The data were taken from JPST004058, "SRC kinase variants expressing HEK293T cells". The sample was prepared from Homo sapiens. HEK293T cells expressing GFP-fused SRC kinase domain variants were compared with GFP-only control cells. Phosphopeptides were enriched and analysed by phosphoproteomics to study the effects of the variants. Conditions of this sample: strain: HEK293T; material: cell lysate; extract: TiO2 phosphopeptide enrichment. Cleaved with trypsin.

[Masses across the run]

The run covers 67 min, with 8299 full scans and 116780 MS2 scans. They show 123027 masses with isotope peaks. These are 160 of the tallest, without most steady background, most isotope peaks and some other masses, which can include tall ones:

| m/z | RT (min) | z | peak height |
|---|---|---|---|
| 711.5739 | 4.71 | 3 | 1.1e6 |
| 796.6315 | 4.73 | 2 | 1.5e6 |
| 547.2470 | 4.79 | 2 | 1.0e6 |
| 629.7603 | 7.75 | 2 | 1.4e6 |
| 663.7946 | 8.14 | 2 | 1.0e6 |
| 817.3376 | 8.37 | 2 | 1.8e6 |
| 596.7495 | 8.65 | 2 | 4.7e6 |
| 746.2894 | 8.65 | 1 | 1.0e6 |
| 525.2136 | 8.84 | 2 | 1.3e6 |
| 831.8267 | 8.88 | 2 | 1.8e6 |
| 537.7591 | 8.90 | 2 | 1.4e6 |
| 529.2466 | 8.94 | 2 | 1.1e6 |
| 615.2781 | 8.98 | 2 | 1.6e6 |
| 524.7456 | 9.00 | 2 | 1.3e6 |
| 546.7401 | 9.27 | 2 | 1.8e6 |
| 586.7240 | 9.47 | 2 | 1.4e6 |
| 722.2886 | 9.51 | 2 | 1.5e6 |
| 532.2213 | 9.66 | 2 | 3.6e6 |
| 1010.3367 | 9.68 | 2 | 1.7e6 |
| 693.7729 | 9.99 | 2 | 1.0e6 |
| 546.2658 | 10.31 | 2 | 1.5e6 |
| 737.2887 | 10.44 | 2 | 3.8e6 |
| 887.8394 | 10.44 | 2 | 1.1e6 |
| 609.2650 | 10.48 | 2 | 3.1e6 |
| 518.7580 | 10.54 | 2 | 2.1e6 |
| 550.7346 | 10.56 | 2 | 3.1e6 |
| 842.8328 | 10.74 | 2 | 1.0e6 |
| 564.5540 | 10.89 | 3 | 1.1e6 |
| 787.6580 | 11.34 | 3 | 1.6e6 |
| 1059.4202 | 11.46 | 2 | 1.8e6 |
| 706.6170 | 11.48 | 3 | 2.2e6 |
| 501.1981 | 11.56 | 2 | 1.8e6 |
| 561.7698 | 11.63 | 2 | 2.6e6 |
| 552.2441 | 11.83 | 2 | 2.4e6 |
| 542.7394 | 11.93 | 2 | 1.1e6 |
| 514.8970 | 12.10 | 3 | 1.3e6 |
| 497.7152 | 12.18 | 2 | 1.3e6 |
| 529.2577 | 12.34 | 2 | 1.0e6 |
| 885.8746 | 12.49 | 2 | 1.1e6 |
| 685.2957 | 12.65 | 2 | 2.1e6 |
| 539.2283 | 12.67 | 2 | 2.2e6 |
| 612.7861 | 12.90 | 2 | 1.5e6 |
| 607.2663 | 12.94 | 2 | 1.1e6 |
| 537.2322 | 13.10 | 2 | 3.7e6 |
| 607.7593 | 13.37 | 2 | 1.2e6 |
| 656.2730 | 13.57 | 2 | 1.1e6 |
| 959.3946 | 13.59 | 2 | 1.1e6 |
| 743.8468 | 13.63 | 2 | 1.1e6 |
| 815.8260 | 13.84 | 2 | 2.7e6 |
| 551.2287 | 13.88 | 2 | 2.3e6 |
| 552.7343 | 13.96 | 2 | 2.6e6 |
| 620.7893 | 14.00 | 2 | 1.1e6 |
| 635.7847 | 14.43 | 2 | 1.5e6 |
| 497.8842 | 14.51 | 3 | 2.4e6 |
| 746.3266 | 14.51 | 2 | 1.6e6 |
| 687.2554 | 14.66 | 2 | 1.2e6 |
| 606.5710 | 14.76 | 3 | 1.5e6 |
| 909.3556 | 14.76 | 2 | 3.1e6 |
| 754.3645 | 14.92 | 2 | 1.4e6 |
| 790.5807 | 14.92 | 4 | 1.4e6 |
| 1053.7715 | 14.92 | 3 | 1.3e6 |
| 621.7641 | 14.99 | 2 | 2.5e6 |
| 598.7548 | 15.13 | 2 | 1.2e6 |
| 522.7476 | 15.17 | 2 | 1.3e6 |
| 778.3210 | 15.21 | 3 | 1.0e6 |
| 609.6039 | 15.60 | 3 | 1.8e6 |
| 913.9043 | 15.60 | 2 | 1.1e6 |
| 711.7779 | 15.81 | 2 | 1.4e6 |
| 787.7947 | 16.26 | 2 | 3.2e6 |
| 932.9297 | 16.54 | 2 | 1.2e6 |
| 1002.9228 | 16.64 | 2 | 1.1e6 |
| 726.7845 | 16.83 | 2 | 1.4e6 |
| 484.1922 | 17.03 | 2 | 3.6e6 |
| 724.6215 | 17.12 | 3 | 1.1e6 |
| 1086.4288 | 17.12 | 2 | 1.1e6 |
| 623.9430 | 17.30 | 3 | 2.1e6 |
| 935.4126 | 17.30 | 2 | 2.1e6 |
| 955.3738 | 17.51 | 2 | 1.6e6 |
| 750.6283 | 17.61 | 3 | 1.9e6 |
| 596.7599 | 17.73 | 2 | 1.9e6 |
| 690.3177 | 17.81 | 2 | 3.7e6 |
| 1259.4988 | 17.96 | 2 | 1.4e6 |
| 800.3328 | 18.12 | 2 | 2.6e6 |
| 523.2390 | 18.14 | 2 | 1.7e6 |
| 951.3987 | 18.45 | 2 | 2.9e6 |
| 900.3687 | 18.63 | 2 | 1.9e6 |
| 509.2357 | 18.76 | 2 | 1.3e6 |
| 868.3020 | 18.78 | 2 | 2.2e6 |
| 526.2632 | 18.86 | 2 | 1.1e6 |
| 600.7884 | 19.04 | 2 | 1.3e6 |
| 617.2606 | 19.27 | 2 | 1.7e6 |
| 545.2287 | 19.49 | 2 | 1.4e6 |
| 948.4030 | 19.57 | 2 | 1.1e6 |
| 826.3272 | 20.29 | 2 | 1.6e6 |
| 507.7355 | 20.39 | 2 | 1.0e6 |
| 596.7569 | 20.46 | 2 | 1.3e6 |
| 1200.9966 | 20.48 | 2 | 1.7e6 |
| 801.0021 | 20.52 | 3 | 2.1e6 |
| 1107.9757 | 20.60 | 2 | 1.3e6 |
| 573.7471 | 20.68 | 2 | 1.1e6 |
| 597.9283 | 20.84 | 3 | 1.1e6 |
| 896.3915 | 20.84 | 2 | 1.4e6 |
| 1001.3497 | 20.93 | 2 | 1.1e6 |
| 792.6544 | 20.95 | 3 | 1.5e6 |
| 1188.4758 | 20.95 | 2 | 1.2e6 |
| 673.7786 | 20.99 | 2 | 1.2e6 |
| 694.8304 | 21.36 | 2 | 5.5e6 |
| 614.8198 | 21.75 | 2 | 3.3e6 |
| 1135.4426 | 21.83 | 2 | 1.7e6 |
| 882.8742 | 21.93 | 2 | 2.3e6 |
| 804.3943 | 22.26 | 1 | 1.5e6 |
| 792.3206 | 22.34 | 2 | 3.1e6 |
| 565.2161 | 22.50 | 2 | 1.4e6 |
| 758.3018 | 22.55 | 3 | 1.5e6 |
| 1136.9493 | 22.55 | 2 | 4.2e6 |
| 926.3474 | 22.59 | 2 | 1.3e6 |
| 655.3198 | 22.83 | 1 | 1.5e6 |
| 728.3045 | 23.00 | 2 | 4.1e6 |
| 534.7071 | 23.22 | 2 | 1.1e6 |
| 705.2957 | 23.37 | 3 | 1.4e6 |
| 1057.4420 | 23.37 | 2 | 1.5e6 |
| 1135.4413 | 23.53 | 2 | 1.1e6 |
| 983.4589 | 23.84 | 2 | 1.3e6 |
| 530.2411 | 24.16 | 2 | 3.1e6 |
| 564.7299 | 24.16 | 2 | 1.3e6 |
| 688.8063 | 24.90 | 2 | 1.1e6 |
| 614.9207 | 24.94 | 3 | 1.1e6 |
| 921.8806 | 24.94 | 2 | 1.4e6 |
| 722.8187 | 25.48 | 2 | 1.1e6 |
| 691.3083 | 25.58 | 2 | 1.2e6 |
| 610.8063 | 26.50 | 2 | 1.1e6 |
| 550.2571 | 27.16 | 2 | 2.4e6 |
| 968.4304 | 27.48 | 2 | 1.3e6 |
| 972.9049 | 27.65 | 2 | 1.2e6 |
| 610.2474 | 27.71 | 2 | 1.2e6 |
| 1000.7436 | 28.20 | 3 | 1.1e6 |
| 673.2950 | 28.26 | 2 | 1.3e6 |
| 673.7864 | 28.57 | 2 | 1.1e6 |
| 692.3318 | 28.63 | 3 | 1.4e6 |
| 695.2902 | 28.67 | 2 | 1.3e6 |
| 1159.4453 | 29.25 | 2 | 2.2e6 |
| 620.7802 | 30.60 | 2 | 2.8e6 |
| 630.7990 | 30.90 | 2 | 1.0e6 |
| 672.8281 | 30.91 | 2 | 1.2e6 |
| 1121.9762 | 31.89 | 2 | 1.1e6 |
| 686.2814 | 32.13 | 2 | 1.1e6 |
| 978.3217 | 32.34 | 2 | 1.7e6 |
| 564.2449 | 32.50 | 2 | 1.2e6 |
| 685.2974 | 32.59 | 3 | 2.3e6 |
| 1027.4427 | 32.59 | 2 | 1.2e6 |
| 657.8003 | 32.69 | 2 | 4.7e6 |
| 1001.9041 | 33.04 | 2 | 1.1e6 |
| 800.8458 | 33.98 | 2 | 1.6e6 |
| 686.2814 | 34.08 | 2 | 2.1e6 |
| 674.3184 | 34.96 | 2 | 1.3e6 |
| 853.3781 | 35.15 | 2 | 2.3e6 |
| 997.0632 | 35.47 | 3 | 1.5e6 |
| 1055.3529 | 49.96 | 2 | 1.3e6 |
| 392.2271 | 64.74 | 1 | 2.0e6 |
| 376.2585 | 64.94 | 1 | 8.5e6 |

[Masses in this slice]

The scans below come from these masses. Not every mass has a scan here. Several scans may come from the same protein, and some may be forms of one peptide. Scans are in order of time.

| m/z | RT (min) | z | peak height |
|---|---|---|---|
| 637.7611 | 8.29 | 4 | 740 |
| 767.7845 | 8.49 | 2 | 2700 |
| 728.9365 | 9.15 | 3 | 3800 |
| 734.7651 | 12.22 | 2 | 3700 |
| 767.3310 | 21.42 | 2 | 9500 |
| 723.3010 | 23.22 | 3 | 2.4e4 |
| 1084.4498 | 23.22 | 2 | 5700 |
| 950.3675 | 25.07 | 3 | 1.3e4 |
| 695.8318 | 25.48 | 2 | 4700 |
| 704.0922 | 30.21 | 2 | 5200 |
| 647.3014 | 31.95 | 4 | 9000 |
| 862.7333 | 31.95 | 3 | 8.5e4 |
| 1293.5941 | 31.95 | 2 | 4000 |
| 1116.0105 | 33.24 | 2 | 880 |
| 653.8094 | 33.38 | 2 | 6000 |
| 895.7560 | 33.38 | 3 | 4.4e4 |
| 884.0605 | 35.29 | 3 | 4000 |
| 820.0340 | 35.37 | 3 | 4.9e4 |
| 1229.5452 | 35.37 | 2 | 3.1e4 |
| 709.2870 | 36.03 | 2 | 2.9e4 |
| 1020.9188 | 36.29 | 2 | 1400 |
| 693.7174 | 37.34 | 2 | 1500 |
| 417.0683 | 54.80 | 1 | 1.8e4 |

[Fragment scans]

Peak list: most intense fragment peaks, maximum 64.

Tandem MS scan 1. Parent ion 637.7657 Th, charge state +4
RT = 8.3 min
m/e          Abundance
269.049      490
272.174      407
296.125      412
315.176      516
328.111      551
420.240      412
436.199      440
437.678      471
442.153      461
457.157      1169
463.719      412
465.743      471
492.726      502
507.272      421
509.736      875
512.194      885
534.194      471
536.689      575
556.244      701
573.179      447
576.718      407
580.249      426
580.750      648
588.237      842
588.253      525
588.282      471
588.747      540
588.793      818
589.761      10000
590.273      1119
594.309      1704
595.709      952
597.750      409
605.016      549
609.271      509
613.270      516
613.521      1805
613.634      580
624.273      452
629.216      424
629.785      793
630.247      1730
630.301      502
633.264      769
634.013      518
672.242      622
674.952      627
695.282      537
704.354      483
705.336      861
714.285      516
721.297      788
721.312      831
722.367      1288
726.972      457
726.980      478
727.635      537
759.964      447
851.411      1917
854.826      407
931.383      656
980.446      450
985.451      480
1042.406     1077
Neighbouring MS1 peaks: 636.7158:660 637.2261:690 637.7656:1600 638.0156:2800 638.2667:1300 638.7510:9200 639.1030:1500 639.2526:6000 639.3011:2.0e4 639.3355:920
Hits: {"RSHSDASVGSHSSTESEHGSSS[Phospho]PR": "35%", "RSHSDASVGSHSSTES[Phospho]EHGSSSPR": "20%", "RSHSDASVGSHSSTESEHGS[Phospho]SSPR": "15%", "RSHSDASVGSHSSTESEHGSS[Phospho]SPR": "10%", "something else": "20%"}
The doubt is over which residue is modified.
Identified fragments (top candidate):
y9++	512.194
precursor-H2O++++	633.264
b18-NH3++	931.383
b20+++	674.952
precursor-H3PO4++++	613.270
b10++	492.726
y2	272.174
y10++	576.718
y16++	854.826

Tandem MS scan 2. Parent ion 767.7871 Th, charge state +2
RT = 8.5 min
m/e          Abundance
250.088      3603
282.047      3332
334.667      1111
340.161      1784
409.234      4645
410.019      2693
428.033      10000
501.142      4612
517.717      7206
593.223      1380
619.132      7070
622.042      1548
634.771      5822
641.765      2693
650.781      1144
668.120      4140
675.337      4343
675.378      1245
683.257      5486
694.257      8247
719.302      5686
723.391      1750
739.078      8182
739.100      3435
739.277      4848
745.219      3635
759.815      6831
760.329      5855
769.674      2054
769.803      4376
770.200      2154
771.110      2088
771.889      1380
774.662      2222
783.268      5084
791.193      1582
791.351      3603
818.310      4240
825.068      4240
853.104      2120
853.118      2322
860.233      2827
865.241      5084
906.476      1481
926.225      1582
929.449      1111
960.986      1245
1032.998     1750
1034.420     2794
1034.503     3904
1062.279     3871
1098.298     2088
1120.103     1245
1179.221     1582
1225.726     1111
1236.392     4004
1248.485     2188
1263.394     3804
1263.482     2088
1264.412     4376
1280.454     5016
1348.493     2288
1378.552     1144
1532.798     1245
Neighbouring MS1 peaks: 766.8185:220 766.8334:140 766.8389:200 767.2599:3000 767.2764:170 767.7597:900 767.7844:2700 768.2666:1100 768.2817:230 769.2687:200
Hits: {"GEAY[Phospho]EDDEHHPR": "99%"}
Identified fragments:
y8++	517.717
y11++	739.277
y3	409.234
b4	501.142
y5	675.337
b10	1263.394
b6	745.219
b7	860.233
y8	1034.420
y10	1348.493

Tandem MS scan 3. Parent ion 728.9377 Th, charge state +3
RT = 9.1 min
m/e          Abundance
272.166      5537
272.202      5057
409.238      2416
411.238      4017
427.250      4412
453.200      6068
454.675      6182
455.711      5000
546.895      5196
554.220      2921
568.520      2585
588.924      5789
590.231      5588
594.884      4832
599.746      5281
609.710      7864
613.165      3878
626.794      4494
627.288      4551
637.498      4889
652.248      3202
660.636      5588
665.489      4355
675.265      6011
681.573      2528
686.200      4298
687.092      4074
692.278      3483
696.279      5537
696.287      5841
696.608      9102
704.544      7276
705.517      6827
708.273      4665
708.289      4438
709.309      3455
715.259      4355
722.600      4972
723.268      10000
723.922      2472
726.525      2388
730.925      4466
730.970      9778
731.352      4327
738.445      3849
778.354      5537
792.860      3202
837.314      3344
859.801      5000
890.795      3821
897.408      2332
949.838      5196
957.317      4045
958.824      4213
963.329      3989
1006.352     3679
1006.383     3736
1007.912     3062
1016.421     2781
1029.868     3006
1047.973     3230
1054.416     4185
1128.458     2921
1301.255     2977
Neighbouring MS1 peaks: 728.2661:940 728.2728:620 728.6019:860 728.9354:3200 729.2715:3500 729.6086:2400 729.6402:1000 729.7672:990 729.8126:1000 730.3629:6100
Hits: {"RHY[Phospho]NGEAY[Phospho]EDDEHHPR": "90%"}
Identified fragments:
precursor-NH3+++	723.268
precursor-H3PO4+++ isotope	696.608
b7++	454.675
y7++	453.200
precursor-H3PO4+++	696.279
b5	708.273
b14++	957.317
y15-NH3++	1006.352
b6	837.314
y8-H2O	1016.421
y3	409.238

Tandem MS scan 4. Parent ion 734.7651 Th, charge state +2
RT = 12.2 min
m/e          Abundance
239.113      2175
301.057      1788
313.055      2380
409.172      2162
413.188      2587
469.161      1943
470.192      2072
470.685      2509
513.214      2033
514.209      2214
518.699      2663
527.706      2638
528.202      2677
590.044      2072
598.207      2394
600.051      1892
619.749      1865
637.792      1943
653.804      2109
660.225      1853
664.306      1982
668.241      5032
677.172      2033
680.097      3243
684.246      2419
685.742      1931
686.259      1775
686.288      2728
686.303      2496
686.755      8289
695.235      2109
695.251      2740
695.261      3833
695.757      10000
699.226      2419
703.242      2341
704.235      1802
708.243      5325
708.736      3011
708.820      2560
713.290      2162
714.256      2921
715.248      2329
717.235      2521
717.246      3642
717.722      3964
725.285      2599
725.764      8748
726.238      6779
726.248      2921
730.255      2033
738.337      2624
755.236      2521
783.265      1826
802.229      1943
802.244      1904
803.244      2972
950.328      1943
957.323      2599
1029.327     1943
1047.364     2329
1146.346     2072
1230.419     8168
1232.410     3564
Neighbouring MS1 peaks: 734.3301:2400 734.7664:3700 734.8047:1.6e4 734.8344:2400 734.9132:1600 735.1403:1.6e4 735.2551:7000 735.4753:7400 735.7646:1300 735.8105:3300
Hits: {"THGSEY[Phospho]YEC[Carbamidomethyl]SR": "90%", "THGSEYY[Phospho]EC[Carbamidomethyl]SR": "10%"}
The doubt is over which residue is modified.
Identified fragments (top candidate):
precursor-H2O++	725.764
y9	1230.419
precursor-NH3++	726.248
y6	957.323
b6	755.236
y10++	684.246
b8	1047.364
b2	239.113
b8-H2O	1029.327

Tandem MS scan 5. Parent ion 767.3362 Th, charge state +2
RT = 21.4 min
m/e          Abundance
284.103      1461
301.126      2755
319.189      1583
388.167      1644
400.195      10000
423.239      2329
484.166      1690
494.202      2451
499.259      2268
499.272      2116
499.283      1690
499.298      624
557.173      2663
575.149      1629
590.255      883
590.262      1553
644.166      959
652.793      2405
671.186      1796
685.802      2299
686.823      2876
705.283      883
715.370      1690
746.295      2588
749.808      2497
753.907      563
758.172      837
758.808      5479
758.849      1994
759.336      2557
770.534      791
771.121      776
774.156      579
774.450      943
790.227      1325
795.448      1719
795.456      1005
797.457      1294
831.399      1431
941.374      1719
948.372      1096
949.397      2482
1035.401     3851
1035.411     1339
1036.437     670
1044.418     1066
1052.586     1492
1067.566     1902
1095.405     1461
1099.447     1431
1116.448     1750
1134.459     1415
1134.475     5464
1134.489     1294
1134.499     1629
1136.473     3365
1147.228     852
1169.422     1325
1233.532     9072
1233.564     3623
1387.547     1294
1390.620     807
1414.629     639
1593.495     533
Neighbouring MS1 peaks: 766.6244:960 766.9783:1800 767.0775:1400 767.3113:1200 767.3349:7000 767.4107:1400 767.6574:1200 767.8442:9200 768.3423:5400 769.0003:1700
Hits: {"YHVVSGADDY[Phospho]TVK": "99%"}
Identified fragments:
b3	400.195
y11	1233.532
precursor-NH3++	758.808
y10	1134.475
y9	1035.401
b2	301.126
y12++	685.802
b4	499.272
y10-H2O	1116.448
y4	590.262
b10-H2O	1169.422
b12	1387.547
y8	948.372
y5	705.283

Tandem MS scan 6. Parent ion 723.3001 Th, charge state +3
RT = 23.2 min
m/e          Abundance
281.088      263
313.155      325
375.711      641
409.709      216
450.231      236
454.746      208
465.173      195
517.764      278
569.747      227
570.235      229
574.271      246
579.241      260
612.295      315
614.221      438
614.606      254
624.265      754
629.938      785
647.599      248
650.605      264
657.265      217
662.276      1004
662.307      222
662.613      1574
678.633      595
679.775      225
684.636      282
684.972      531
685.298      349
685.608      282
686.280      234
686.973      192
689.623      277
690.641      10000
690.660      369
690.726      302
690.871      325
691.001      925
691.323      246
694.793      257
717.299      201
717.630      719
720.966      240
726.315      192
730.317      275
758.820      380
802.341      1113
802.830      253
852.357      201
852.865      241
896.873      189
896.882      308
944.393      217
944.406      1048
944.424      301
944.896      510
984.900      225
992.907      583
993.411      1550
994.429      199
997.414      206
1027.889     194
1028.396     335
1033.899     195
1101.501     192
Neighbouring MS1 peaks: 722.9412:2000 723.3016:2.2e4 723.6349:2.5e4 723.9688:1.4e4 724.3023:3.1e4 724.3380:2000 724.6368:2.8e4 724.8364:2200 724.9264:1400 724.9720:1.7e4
Hits: {"LS[Phospho]PSTSGPHSHDY[Phospho]LPQER": "85%", "something else": "15%"}
Identified fragments:
precursor-H3PO4+++	690.641
y16++	944.406
y16+++	629.938
precursor-NH3+++	717.630
y17++ isotope	1028.396
b7-H3PO4	612.295
b2	281.088
y14++ isotope	852.865
b9	944.393
precursor-H2O+++	717.299
y14++	852.357
b4	465.173
y17++	1027.889

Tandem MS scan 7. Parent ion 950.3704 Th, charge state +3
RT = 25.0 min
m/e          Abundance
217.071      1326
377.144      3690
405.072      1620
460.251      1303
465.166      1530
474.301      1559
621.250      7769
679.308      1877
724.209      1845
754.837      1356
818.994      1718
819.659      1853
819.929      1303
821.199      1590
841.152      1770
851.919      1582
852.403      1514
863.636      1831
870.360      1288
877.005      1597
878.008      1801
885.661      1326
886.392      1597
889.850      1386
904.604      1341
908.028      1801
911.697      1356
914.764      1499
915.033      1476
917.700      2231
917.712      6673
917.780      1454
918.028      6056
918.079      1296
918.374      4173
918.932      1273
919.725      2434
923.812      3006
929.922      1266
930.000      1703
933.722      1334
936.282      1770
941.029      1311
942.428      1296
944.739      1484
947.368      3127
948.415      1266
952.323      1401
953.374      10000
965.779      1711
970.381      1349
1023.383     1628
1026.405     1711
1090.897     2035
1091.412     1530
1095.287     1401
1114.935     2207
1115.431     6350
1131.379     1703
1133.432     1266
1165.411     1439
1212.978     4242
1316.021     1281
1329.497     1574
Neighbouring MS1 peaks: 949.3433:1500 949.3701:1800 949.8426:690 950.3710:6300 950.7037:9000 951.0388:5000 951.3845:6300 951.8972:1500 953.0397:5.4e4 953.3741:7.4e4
Hits: no confident match

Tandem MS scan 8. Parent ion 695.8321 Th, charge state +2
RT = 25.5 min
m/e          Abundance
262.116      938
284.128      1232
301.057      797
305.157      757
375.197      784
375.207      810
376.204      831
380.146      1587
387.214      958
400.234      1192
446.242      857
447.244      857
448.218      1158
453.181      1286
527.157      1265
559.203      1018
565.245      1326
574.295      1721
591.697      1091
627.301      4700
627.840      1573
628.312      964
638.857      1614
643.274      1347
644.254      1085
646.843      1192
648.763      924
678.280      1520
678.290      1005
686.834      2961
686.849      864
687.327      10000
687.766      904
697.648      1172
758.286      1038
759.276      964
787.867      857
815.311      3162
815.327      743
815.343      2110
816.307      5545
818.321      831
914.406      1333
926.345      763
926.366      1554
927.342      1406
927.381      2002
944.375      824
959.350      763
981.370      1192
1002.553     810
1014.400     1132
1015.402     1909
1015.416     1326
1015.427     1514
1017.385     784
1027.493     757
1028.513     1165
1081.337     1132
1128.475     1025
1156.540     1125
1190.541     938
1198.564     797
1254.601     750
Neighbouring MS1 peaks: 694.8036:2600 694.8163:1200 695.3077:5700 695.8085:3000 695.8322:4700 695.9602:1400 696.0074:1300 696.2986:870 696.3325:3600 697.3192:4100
Hits: {"HPEIVGY[Phospho]SVPGR": "90%"}
Identified fragments:
precursor-NH3++	687.327
y11++	627.301
precursor-H2O++	686.834
y7	815.343
y8	914.406
precursor-H3PO4++	646.843
y10	1156.540
y9	1027.493

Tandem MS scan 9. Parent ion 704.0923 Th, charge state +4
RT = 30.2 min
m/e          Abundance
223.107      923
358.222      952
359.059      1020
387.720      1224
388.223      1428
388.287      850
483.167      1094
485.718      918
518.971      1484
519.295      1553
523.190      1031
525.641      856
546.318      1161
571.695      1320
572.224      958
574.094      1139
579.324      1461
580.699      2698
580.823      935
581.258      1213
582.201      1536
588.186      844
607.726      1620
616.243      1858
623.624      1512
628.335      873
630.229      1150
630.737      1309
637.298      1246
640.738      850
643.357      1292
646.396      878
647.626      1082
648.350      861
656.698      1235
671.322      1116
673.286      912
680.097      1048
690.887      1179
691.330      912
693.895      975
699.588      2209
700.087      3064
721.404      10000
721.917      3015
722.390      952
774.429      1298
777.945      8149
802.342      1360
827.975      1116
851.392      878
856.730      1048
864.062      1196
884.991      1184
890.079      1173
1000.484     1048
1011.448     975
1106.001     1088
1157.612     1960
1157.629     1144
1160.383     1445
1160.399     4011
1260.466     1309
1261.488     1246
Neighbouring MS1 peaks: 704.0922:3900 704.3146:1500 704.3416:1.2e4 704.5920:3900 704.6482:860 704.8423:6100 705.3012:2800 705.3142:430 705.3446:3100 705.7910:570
Hits: {"VKETTY[Phospho]Y[Phospho]DVLGVKPNATQEELKK": "85%", "something else": "15%"}
Identified fragments:
y13++	721.404
y14++	777.945
b8	1160.399
b8++	580.699
precursor-H2O++++	699.588
y10	1157.612
y14+++	518.971
b6	802.342
b8-H2O++	571.695
b9++ isotope	630.737
y6	774.429
y11++	643.357
y6++	387.720
y16++	884.991
b9++	630.229
b7++	523.190
b17-H2O++	1011.448
y3	388.287

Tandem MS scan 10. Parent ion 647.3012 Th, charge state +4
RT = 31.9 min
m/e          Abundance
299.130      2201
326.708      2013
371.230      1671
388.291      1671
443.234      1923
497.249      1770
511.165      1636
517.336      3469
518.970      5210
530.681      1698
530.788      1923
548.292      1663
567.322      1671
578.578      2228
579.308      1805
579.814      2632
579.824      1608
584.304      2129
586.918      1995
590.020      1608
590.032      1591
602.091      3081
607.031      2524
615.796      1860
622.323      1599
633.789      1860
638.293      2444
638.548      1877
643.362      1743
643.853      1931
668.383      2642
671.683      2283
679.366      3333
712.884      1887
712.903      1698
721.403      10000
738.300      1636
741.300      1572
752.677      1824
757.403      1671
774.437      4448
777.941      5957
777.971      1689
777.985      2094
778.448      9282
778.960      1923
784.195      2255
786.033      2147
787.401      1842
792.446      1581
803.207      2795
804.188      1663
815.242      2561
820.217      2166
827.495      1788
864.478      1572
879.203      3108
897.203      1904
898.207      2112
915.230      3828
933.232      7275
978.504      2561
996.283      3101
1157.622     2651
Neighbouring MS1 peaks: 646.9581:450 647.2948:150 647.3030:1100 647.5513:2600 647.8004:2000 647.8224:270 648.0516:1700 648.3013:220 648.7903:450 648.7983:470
Compared with scan 9, the neutral mass is about 227.16 Da lighter. The peaks in common include that scan's y3, y6, y10, y11++, y13++, y14++ and y14+++. Moved by the same mass: that scan's b8 to 933.232 (b6 here).
Hits: {"ETTY[Phospho]Y[Phospho]DVLGVKPNATQEELKK": "90%"}
Identified fragments:
y13++	721.403
y14++ isotope	778.448
b6	933.232
y14++	777.941
y14+++	518.970
y6	774.437
b6-H2O	915.230
y4	517.336
int. Y[Phospho]Y[Phospho]D	602.091
y10	1157.622
y19+++	786.033
y9++	530.788
y13-NH3++	712.884
y10++	579.308
y15++	827.495
y11++	643.362
int. ELK	371.230
y3	388.291
y6-NH3	757.403

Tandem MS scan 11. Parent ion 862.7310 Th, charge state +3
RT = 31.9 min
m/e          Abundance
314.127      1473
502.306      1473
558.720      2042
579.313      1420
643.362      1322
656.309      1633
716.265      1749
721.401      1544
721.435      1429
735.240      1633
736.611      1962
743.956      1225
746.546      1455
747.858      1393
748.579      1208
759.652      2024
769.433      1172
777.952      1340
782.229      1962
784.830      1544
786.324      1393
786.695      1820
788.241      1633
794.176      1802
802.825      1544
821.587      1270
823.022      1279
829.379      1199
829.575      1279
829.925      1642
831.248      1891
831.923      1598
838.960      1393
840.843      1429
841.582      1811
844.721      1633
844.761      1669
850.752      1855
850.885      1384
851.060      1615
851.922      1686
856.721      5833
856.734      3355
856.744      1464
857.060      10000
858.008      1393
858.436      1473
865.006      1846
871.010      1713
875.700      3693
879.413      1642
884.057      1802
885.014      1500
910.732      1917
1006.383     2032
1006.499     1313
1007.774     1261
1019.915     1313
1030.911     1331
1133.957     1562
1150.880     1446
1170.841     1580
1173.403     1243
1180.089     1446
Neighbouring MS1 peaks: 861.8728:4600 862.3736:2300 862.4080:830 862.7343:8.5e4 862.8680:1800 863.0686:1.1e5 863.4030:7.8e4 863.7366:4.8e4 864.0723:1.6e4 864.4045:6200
Hits: {"ETTY[Phospho]Y[Phospho]DVLGVKPNATQEELKK": "45%", "ET[Phospho]TYY[Phospho]DVLGVKPNATQEELKK": "20%", "ETT[Phospho]YY[Phospho]DVLGVKPNATQEELKK": "15%", "ETT[Phospho]Y[Phospho]YDVLGVKPNATQEELKK": "5%", "something else": "15%"}
The doubt is over which residue is modified.
Identified fragments (top candidate):
precursor-NH3+++	857.060
precursor-H2O+++	856.721
y13++	721.401
y10++	579.313
y14++	777.952
y11++	643.362
y17++	1006.499
y14-NH3++	769.433

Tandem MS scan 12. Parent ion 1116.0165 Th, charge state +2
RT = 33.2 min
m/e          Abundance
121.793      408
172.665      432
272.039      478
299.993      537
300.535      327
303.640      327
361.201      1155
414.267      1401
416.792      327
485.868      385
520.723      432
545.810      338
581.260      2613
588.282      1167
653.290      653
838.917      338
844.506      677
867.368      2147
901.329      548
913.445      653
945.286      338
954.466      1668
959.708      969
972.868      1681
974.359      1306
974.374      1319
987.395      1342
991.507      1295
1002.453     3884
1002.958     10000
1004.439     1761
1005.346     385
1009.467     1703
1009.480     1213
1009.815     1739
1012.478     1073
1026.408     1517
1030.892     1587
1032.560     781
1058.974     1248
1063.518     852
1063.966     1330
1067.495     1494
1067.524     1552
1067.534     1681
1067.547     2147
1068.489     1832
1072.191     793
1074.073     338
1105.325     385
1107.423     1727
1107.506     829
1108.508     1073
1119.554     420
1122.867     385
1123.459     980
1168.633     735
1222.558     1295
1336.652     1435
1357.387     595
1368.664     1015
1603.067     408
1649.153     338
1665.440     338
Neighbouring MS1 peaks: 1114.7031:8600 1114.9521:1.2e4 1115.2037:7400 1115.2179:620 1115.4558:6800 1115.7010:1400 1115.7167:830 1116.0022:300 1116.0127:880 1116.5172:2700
Hits: no confident match

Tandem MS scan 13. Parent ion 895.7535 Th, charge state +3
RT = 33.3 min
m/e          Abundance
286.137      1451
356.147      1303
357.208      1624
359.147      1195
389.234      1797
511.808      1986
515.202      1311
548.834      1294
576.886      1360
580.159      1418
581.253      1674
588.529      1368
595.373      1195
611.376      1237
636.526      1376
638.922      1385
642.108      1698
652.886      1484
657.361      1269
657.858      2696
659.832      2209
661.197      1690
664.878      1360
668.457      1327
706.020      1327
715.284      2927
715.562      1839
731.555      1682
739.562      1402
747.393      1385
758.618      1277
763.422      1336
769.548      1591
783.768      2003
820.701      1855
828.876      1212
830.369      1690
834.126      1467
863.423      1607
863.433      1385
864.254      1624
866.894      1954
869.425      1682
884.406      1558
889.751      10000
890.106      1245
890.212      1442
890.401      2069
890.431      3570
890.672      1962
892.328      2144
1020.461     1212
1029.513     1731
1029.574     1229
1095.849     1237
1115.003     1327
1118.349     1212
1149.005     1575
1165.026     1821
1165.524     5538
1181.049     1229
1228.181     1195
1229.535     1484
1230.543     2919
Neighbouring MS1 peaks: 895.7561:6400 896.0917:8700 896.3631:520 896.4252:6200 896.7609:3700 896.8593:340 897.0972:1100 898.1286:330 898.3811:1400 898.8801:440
Hits: {"VKETTY[Phospho]Y[Phospho]DVLGVKPNATQEELK": "85%", "something else": "15%"}
Identified fragments:
precursor-H2O+++	889.751
b11++	715.284
y19++	1165.026
y3	389.234
y9	1029.513
b3	357.208
b19++	1149.005
y20++	1229.535
y6	747.393
y14++	763.422
y12++	657.361
b13++	828.876
b17++	1020.461

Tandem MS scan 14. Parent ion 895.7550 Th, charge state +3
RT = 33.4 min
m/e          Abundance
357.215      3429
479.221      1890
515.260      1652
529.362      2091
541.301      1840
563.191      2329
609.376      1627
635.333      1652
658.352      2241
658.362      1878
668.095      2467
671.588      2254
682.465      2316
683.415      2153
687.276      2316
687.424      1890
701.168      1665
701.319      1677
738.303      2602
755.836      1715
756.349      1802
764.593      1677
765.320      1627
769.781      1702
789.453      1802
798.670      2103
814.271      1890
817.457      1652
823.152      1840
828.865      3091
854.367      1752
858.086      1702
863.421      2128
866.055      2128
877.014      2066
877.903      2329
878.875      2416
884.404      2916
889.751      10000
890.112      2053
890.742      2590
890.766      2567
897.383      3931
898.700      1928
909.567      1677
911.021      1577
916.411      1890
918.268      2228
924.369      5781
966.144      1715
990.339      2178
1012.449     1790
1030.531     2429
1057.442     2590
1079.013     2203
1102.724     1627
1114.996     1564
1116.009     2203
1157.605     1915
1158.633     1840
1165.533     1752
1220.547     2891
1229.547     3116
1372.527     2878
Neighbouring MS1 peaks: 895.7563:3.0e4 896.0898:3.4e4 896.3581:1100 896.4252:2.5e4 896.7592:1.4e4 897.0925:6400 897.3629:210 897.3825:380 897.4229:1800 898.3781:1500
Same precursor as scan 13 and at about the same time. Recurring here: that scan's b3, b13++ and y20++.
Hits: {"VKETTY[Phospho]Y[Phospho]DVLGVKPNATQEELK": "55%", "something else": "45%"}
Identified fragments:
precursor-H2O+++	889.751
b3	357.215
y20++	1229.547
b13++	828.865
y20-H2O++	1220.547
b10	1372.527
y10	1157.605
b5-H2O	541.301
y9++	515.260

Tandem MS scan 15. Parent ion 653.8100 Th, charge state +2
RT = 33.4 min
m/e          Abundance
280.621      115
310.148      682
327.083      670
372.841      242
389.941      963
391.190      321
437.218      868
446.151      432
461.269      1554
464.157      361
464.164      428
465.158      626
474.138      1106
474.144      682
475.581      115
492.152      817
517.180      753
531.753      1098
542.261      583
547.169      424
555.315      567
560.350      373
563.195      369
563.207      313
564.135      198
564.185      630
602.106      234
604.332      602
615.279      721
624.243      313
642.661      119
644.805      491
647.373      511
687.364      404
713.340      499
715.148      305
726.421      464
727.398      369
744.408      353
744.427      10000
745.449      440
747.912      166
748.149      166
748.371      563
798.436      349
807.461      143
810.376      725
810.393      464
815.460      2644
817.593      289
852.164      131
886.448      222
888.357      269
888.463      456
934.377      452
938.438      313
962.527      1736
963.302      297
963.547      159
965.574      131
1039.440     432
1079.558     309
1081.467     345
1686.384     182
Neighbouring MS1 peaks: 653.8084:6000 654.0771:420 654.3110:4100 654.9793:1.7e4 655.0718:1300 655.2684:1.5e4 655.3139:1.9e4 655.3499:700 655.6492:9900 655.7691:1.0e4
Hits: {"Y[Phospho]TFAPSVSLNK": "90%", "YT[Phospho]FAPSVSLNK": "10%"}
The doubt is over which residue is modified.
Identified fragments (top candidate):
y7	744.427
y8	815.460
y9	962.527
y4	461.269
b3	492.152
b3-H2O	474.144
y6	647.373
precursor-H2O++	644.805
y7-H2O	726.421
y5	560.350
b4	563.195
y7-NH3	727.398
a3	464.157
y8-NH3	798.436

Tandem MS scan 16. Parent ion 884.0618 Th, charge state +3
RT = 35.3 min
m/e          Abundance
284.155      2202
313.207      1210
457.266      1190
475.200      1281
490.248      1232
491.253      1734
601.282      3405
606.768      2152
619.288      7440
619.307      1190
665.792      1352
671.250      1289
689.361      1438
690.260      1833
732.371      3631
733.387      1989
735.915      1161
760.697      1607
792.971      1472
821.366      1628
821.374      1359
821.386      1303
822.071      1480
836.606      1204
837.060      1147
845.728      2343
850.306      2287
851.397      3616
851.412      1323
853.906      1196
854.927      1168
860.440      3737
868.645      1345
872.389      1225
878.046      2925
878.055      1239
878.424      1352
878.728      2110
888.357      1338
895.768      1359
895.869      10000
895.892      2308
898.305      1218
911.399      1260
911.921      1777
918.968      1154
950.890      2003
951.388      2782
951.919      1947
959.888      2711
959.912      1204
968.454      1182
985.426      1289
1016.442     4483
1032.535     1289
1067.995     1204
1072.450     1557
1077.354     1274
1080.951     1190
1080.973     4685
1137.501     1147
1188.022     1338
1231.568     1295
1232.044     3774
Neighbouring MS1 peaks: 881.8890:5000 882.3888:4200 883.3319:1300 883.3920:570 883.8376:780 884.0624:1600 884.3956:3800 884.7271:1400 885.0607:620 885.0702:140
Hits: {"STSTLEIQPSRAS[Phospho]PTS[Phospho]DIESVER": "55%", "STSTLEIQPSRAS[Phospho]PT[Phospho]SDIESVER": "20%", "STSTLEIQPSRASPT[Phospho]S[Phospho]DIESVER": "10%", "STSTLEIQPS[Phospho]RASPTS[Phospho]DIESVER": "5%"}
The doubt is over which residue is modified.
Identified fragments (top candidate):
y15++	895.869
b6	619.288
y18++	1080.973
b18++	1016.442
b8	860.440
b7	732.371
precursor-H3PO4+++	851.397
b6-H2O	601.282
b17-NH3++	951.388
b17++	959.888
y10++	606.768
b17-H2O++	950.890
y11++	690.260
y21+++	821.366
b19-NH3++	1072.450
y20++	1188.022
y21++	1231.568
precursor-H2O+++	878.055
b5	490.248
y16++	959.912
int. TLEI	457.266
y5	619.307
b19++	1080.951
y19++	1137.501

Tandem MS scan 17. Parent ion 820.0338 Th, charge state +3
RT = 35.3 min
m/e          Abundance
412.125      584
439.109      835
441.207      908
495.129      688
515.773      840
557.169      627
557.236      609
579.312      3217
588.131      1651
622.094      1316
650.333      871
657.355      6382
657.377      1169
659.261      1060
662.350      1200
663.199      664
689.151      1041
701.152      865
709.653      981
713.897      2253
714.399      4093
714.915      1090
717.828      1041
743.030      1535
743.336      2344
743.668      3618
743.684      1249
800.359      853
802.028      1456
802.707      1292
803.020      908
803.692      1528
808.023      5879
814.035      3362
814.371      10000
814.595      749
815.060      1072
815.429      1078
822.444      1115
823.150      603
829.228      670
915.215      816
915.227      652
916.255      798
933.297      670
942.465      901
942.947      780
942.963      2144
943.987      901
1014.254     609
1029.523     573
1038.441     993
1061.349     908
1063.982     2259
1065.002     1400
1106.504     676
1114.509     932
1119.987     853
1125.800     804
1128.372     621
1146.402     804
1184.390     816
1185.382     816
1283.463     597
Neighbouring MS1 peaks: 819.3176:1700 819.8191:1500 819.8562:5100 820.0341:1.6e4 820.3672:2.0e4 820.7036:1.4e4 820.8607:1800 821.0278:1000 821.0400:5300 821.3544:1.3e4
Compared with scan 10, this peptide measures about 128.10 Da lighter. Shifted by that mass, divided by the ion's charge: that scan's y10 to 1029.523 (y9 here), y11++ to 579.312 (y10++ here), y13++ to 657.355 (y12++ here), y14++ to 713.897 (y13++ here), y19+++ to 743.336 (y18+++ here).
Hits: {"ETTY[Phospho]Y[Phospho]DVLGVKPNATQEELK": "90%"}
Identified fragments:
precursor-NH3+++	814.371
y12++	657.355
y18+++ isotope	743.668
precursor-H2O+++	814.035
y10++	579.312
y18+++	743.336
y17++	1063.982
y13++	713.897
y17+++	709.653
y18++	1114.509
y16++	942.465
b6-H2O	915.215
b9-H2O	1184.390
b4-H2O	557.169
b10-H2O	1283.463
y9	1029.523

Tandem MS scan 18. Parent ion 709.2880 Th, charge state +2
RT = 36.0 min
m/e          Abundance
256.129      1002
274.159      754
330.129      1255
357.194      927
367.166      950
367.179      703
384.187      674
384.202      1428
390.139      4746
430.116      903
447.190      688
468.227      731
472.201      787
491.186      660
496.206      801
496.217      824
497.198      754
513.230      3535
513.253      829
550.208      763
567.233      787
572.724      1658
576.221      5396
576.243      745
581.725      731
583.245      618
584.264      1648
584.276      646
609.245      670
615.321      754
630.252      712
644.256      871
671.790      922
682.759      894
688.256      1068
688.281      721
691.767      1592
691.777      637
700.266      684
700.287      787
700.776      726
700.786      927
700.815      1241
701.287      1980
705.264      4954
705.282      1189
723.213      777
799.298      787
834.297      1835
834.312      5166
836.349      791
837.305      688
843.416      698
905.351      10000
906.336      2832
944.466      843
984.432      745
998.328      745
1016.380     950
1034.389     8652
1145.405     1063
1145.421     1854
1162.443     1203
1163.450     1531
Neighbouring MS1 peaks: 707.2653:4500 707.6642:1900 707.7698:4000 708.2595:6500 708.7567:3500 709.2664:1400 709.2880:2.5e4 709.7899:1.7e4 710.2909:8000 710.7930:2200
Hits: {"DTAGPAAEEFSS[Phospho]R": "20%", "DTAGPAAEEFS[Phospho]SR": "10%", "something else": "70%"}
The doubt is over which residue is modified.
Identified fragments (top candidate):
y7	905.351
y4	576.221
y5	705.264
b6	513.230
y6	834.297
b7	584.264
int. AEE	330.129
precursor-H2O++ isotope	700.786
precursor-H2O++	700.287
precursor-NH3++	700.776

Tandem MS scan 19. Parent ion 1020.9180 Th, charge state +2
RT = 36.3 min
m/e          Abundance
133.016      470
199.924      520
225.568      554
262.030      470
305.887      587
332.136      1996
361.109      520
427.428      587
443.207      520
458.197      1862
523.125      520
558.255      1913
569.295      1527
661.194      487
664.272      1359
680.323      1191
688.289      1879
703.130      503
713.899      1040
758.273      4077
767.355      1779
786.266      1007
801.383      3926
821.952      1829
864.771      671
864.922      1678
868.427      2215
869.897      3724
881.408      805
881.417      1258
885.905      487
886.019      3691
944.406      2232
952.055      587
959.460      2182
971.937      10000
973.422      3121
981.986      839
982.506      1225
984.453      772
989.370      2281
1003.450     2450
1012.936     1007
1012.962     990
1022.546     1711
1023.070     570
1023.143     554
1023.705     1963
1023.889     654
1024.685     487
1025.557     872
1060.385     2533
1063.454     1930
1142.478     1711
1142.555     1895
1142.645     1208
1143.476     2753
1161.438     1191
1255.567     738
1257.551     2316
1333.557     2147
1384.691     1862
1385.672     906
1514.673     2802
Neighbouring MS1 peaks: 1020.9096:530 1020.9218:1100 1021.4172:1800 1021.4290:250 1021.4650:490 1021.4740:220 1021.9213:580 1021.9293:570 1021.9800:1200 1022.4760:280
Hits: {"GFGS[Phospho]VEELC[Carbamidomethyl]TNSSLGM[Oxidation]EK": "90%"}
Identified fragments:
precursor-H3PO4++	971.937
a7	758.273
b8-H3PO4	801.383
b7-H3PO4	688.289
y7	767.355
y10	1142.478
y6	680.323
b7	786.266
y8	881.408
y11	1255.567

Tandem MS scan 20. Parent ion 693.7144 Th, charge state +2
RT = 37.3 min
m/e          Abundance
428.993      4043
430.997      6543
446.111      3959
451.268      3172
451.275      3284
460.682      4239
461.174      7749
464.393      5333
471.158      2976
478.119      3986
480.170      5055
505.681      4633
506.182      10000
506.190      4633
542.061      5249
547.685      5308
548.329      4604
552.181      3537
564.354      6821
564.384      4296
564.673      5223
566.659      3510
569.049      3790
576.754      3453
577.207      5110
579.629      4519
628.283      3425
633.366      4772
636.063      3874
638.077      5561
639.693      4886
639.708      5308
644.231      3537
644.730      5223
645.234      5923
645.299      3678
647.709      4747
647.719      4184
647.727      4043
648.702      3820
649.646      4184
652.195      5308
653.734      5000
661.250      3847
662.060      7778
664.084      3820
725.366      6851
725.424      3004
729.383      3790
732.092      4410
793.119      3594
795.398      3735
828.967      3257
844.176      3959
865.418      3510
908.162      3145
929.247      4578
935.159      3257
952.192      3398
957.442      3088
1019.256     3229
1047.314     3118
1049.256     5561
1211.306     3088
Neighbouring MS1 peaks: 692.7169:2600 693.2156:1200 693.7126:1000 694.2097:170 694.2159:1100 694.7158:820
Hits: no reliable match

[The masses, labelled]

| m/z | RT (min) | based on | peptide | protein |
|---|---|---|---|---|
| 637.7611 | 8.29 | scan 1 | RSHSDASVGSHSSTESEHGSSS[Phospho]PR (site uncertain) | DNMBP |
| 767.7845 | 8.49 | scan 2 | GEAY[Phospho]EDDEHHPR | DNAJA1 |
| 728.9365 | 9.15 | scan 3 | RHY[Phospho]NGEAY[Phospho]EDDEHHPR | DNAJA1 |
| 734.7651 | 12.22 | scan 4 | THGSEY[Phospho]YEC[Carbamidomethyl]SR (site uncertain) | ARIH2 |
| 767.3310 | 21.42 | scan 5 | YHVVSGADDY[Phospho]TVK | UTP15 |
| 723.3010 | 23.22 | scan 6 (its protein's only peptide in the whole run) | LS[Phospho]PSTSGPHSHDY[Phospho]LPQER | MOV10 (rests on one peptide) |
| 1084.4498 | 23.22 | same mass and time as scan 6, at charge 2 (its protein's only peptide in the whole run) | LS[Phospho]PSTSGPHSHDY[Phospho]LPQER | MOV10 (rests on one peptide) |
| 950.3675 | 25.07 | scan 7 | unknown | - |
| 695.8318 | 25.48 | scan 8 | HPEIVGY[Phospho]SVPGR | DNMBP |
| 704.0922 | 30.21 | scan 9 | VKETTY[Phospho]Y[Phospho]DVLGVKPNATQEELKK | DNAJA1 |
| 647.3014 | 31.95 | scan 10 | ETTY[Phospho]Y[Phospho]DVLGVKPNATQEELKK | DNAJA1 |
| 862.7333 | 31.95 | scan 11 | ETTY[Phospho]Y[Phospho]DVLGVKPNATQEELKK (site uncertain) | DNAJA1 |
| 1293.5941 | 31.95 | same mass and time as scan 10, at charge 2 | ETTY[Phospho]Y[Phospho]DVLGVKPNATQEELKK | DNAJA1 |
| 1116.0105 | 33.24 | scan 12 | unknown | - |
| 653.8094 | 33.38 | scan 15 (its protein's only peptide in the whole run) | Y[Phospho]TFAPSVSLNK (site uncertain) | PDLIM7 (rests on one peptide) |
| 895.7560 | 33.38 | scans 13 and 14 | VKETTY[Phospho]Y[Phospho]DVLGVKPNATQEELK | DNAJA1 |
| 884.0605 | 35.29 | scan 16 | STSTLEIQPSRAS[Phospho]PTS[Phospho]DIESVER (site uncertain) | DCAF5 |
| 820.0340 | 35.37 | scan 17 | ETTY[Phospho]Y[Phospho]DVLGVKPNATQEELK | DNAJA1 |
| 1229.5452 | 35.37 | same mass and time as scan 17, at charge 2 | ETTY[Phospho]Y[Phospho]DVLGVKPNATQEELK | DNAJA1 |
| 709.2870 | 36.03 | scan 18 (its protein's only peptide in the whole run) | DTAGPAAEEFSS[Phospho]R (only a guess) | HOXA13, if the peptide is right (rests on one peptide) |
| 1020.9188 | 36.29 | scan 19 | GFGS[Phospho]VEELC[Carbamidomethyl]TNSSLGM[Oxidation]EK | ERCC6L |
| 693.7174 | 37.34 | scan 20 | unknown | - |
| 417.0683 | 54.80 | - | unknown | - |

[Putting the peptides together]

- Scans 1 and 8: 2 peptides of Dynamin-binding protein (DNMBP, Q6XZF7). These scans cover residues 1350-1373 and 1471-1482 of its 1577 residues.
- Scans 2, 3, 9, 10, 11, 13 and 17: 6 peptides of DnaJ homolog subfamily A member 1 (DNAJA1, P31689). These scans cover residues 2-24 and 374-389 of its 397 residues. Scan 14 may belong here too.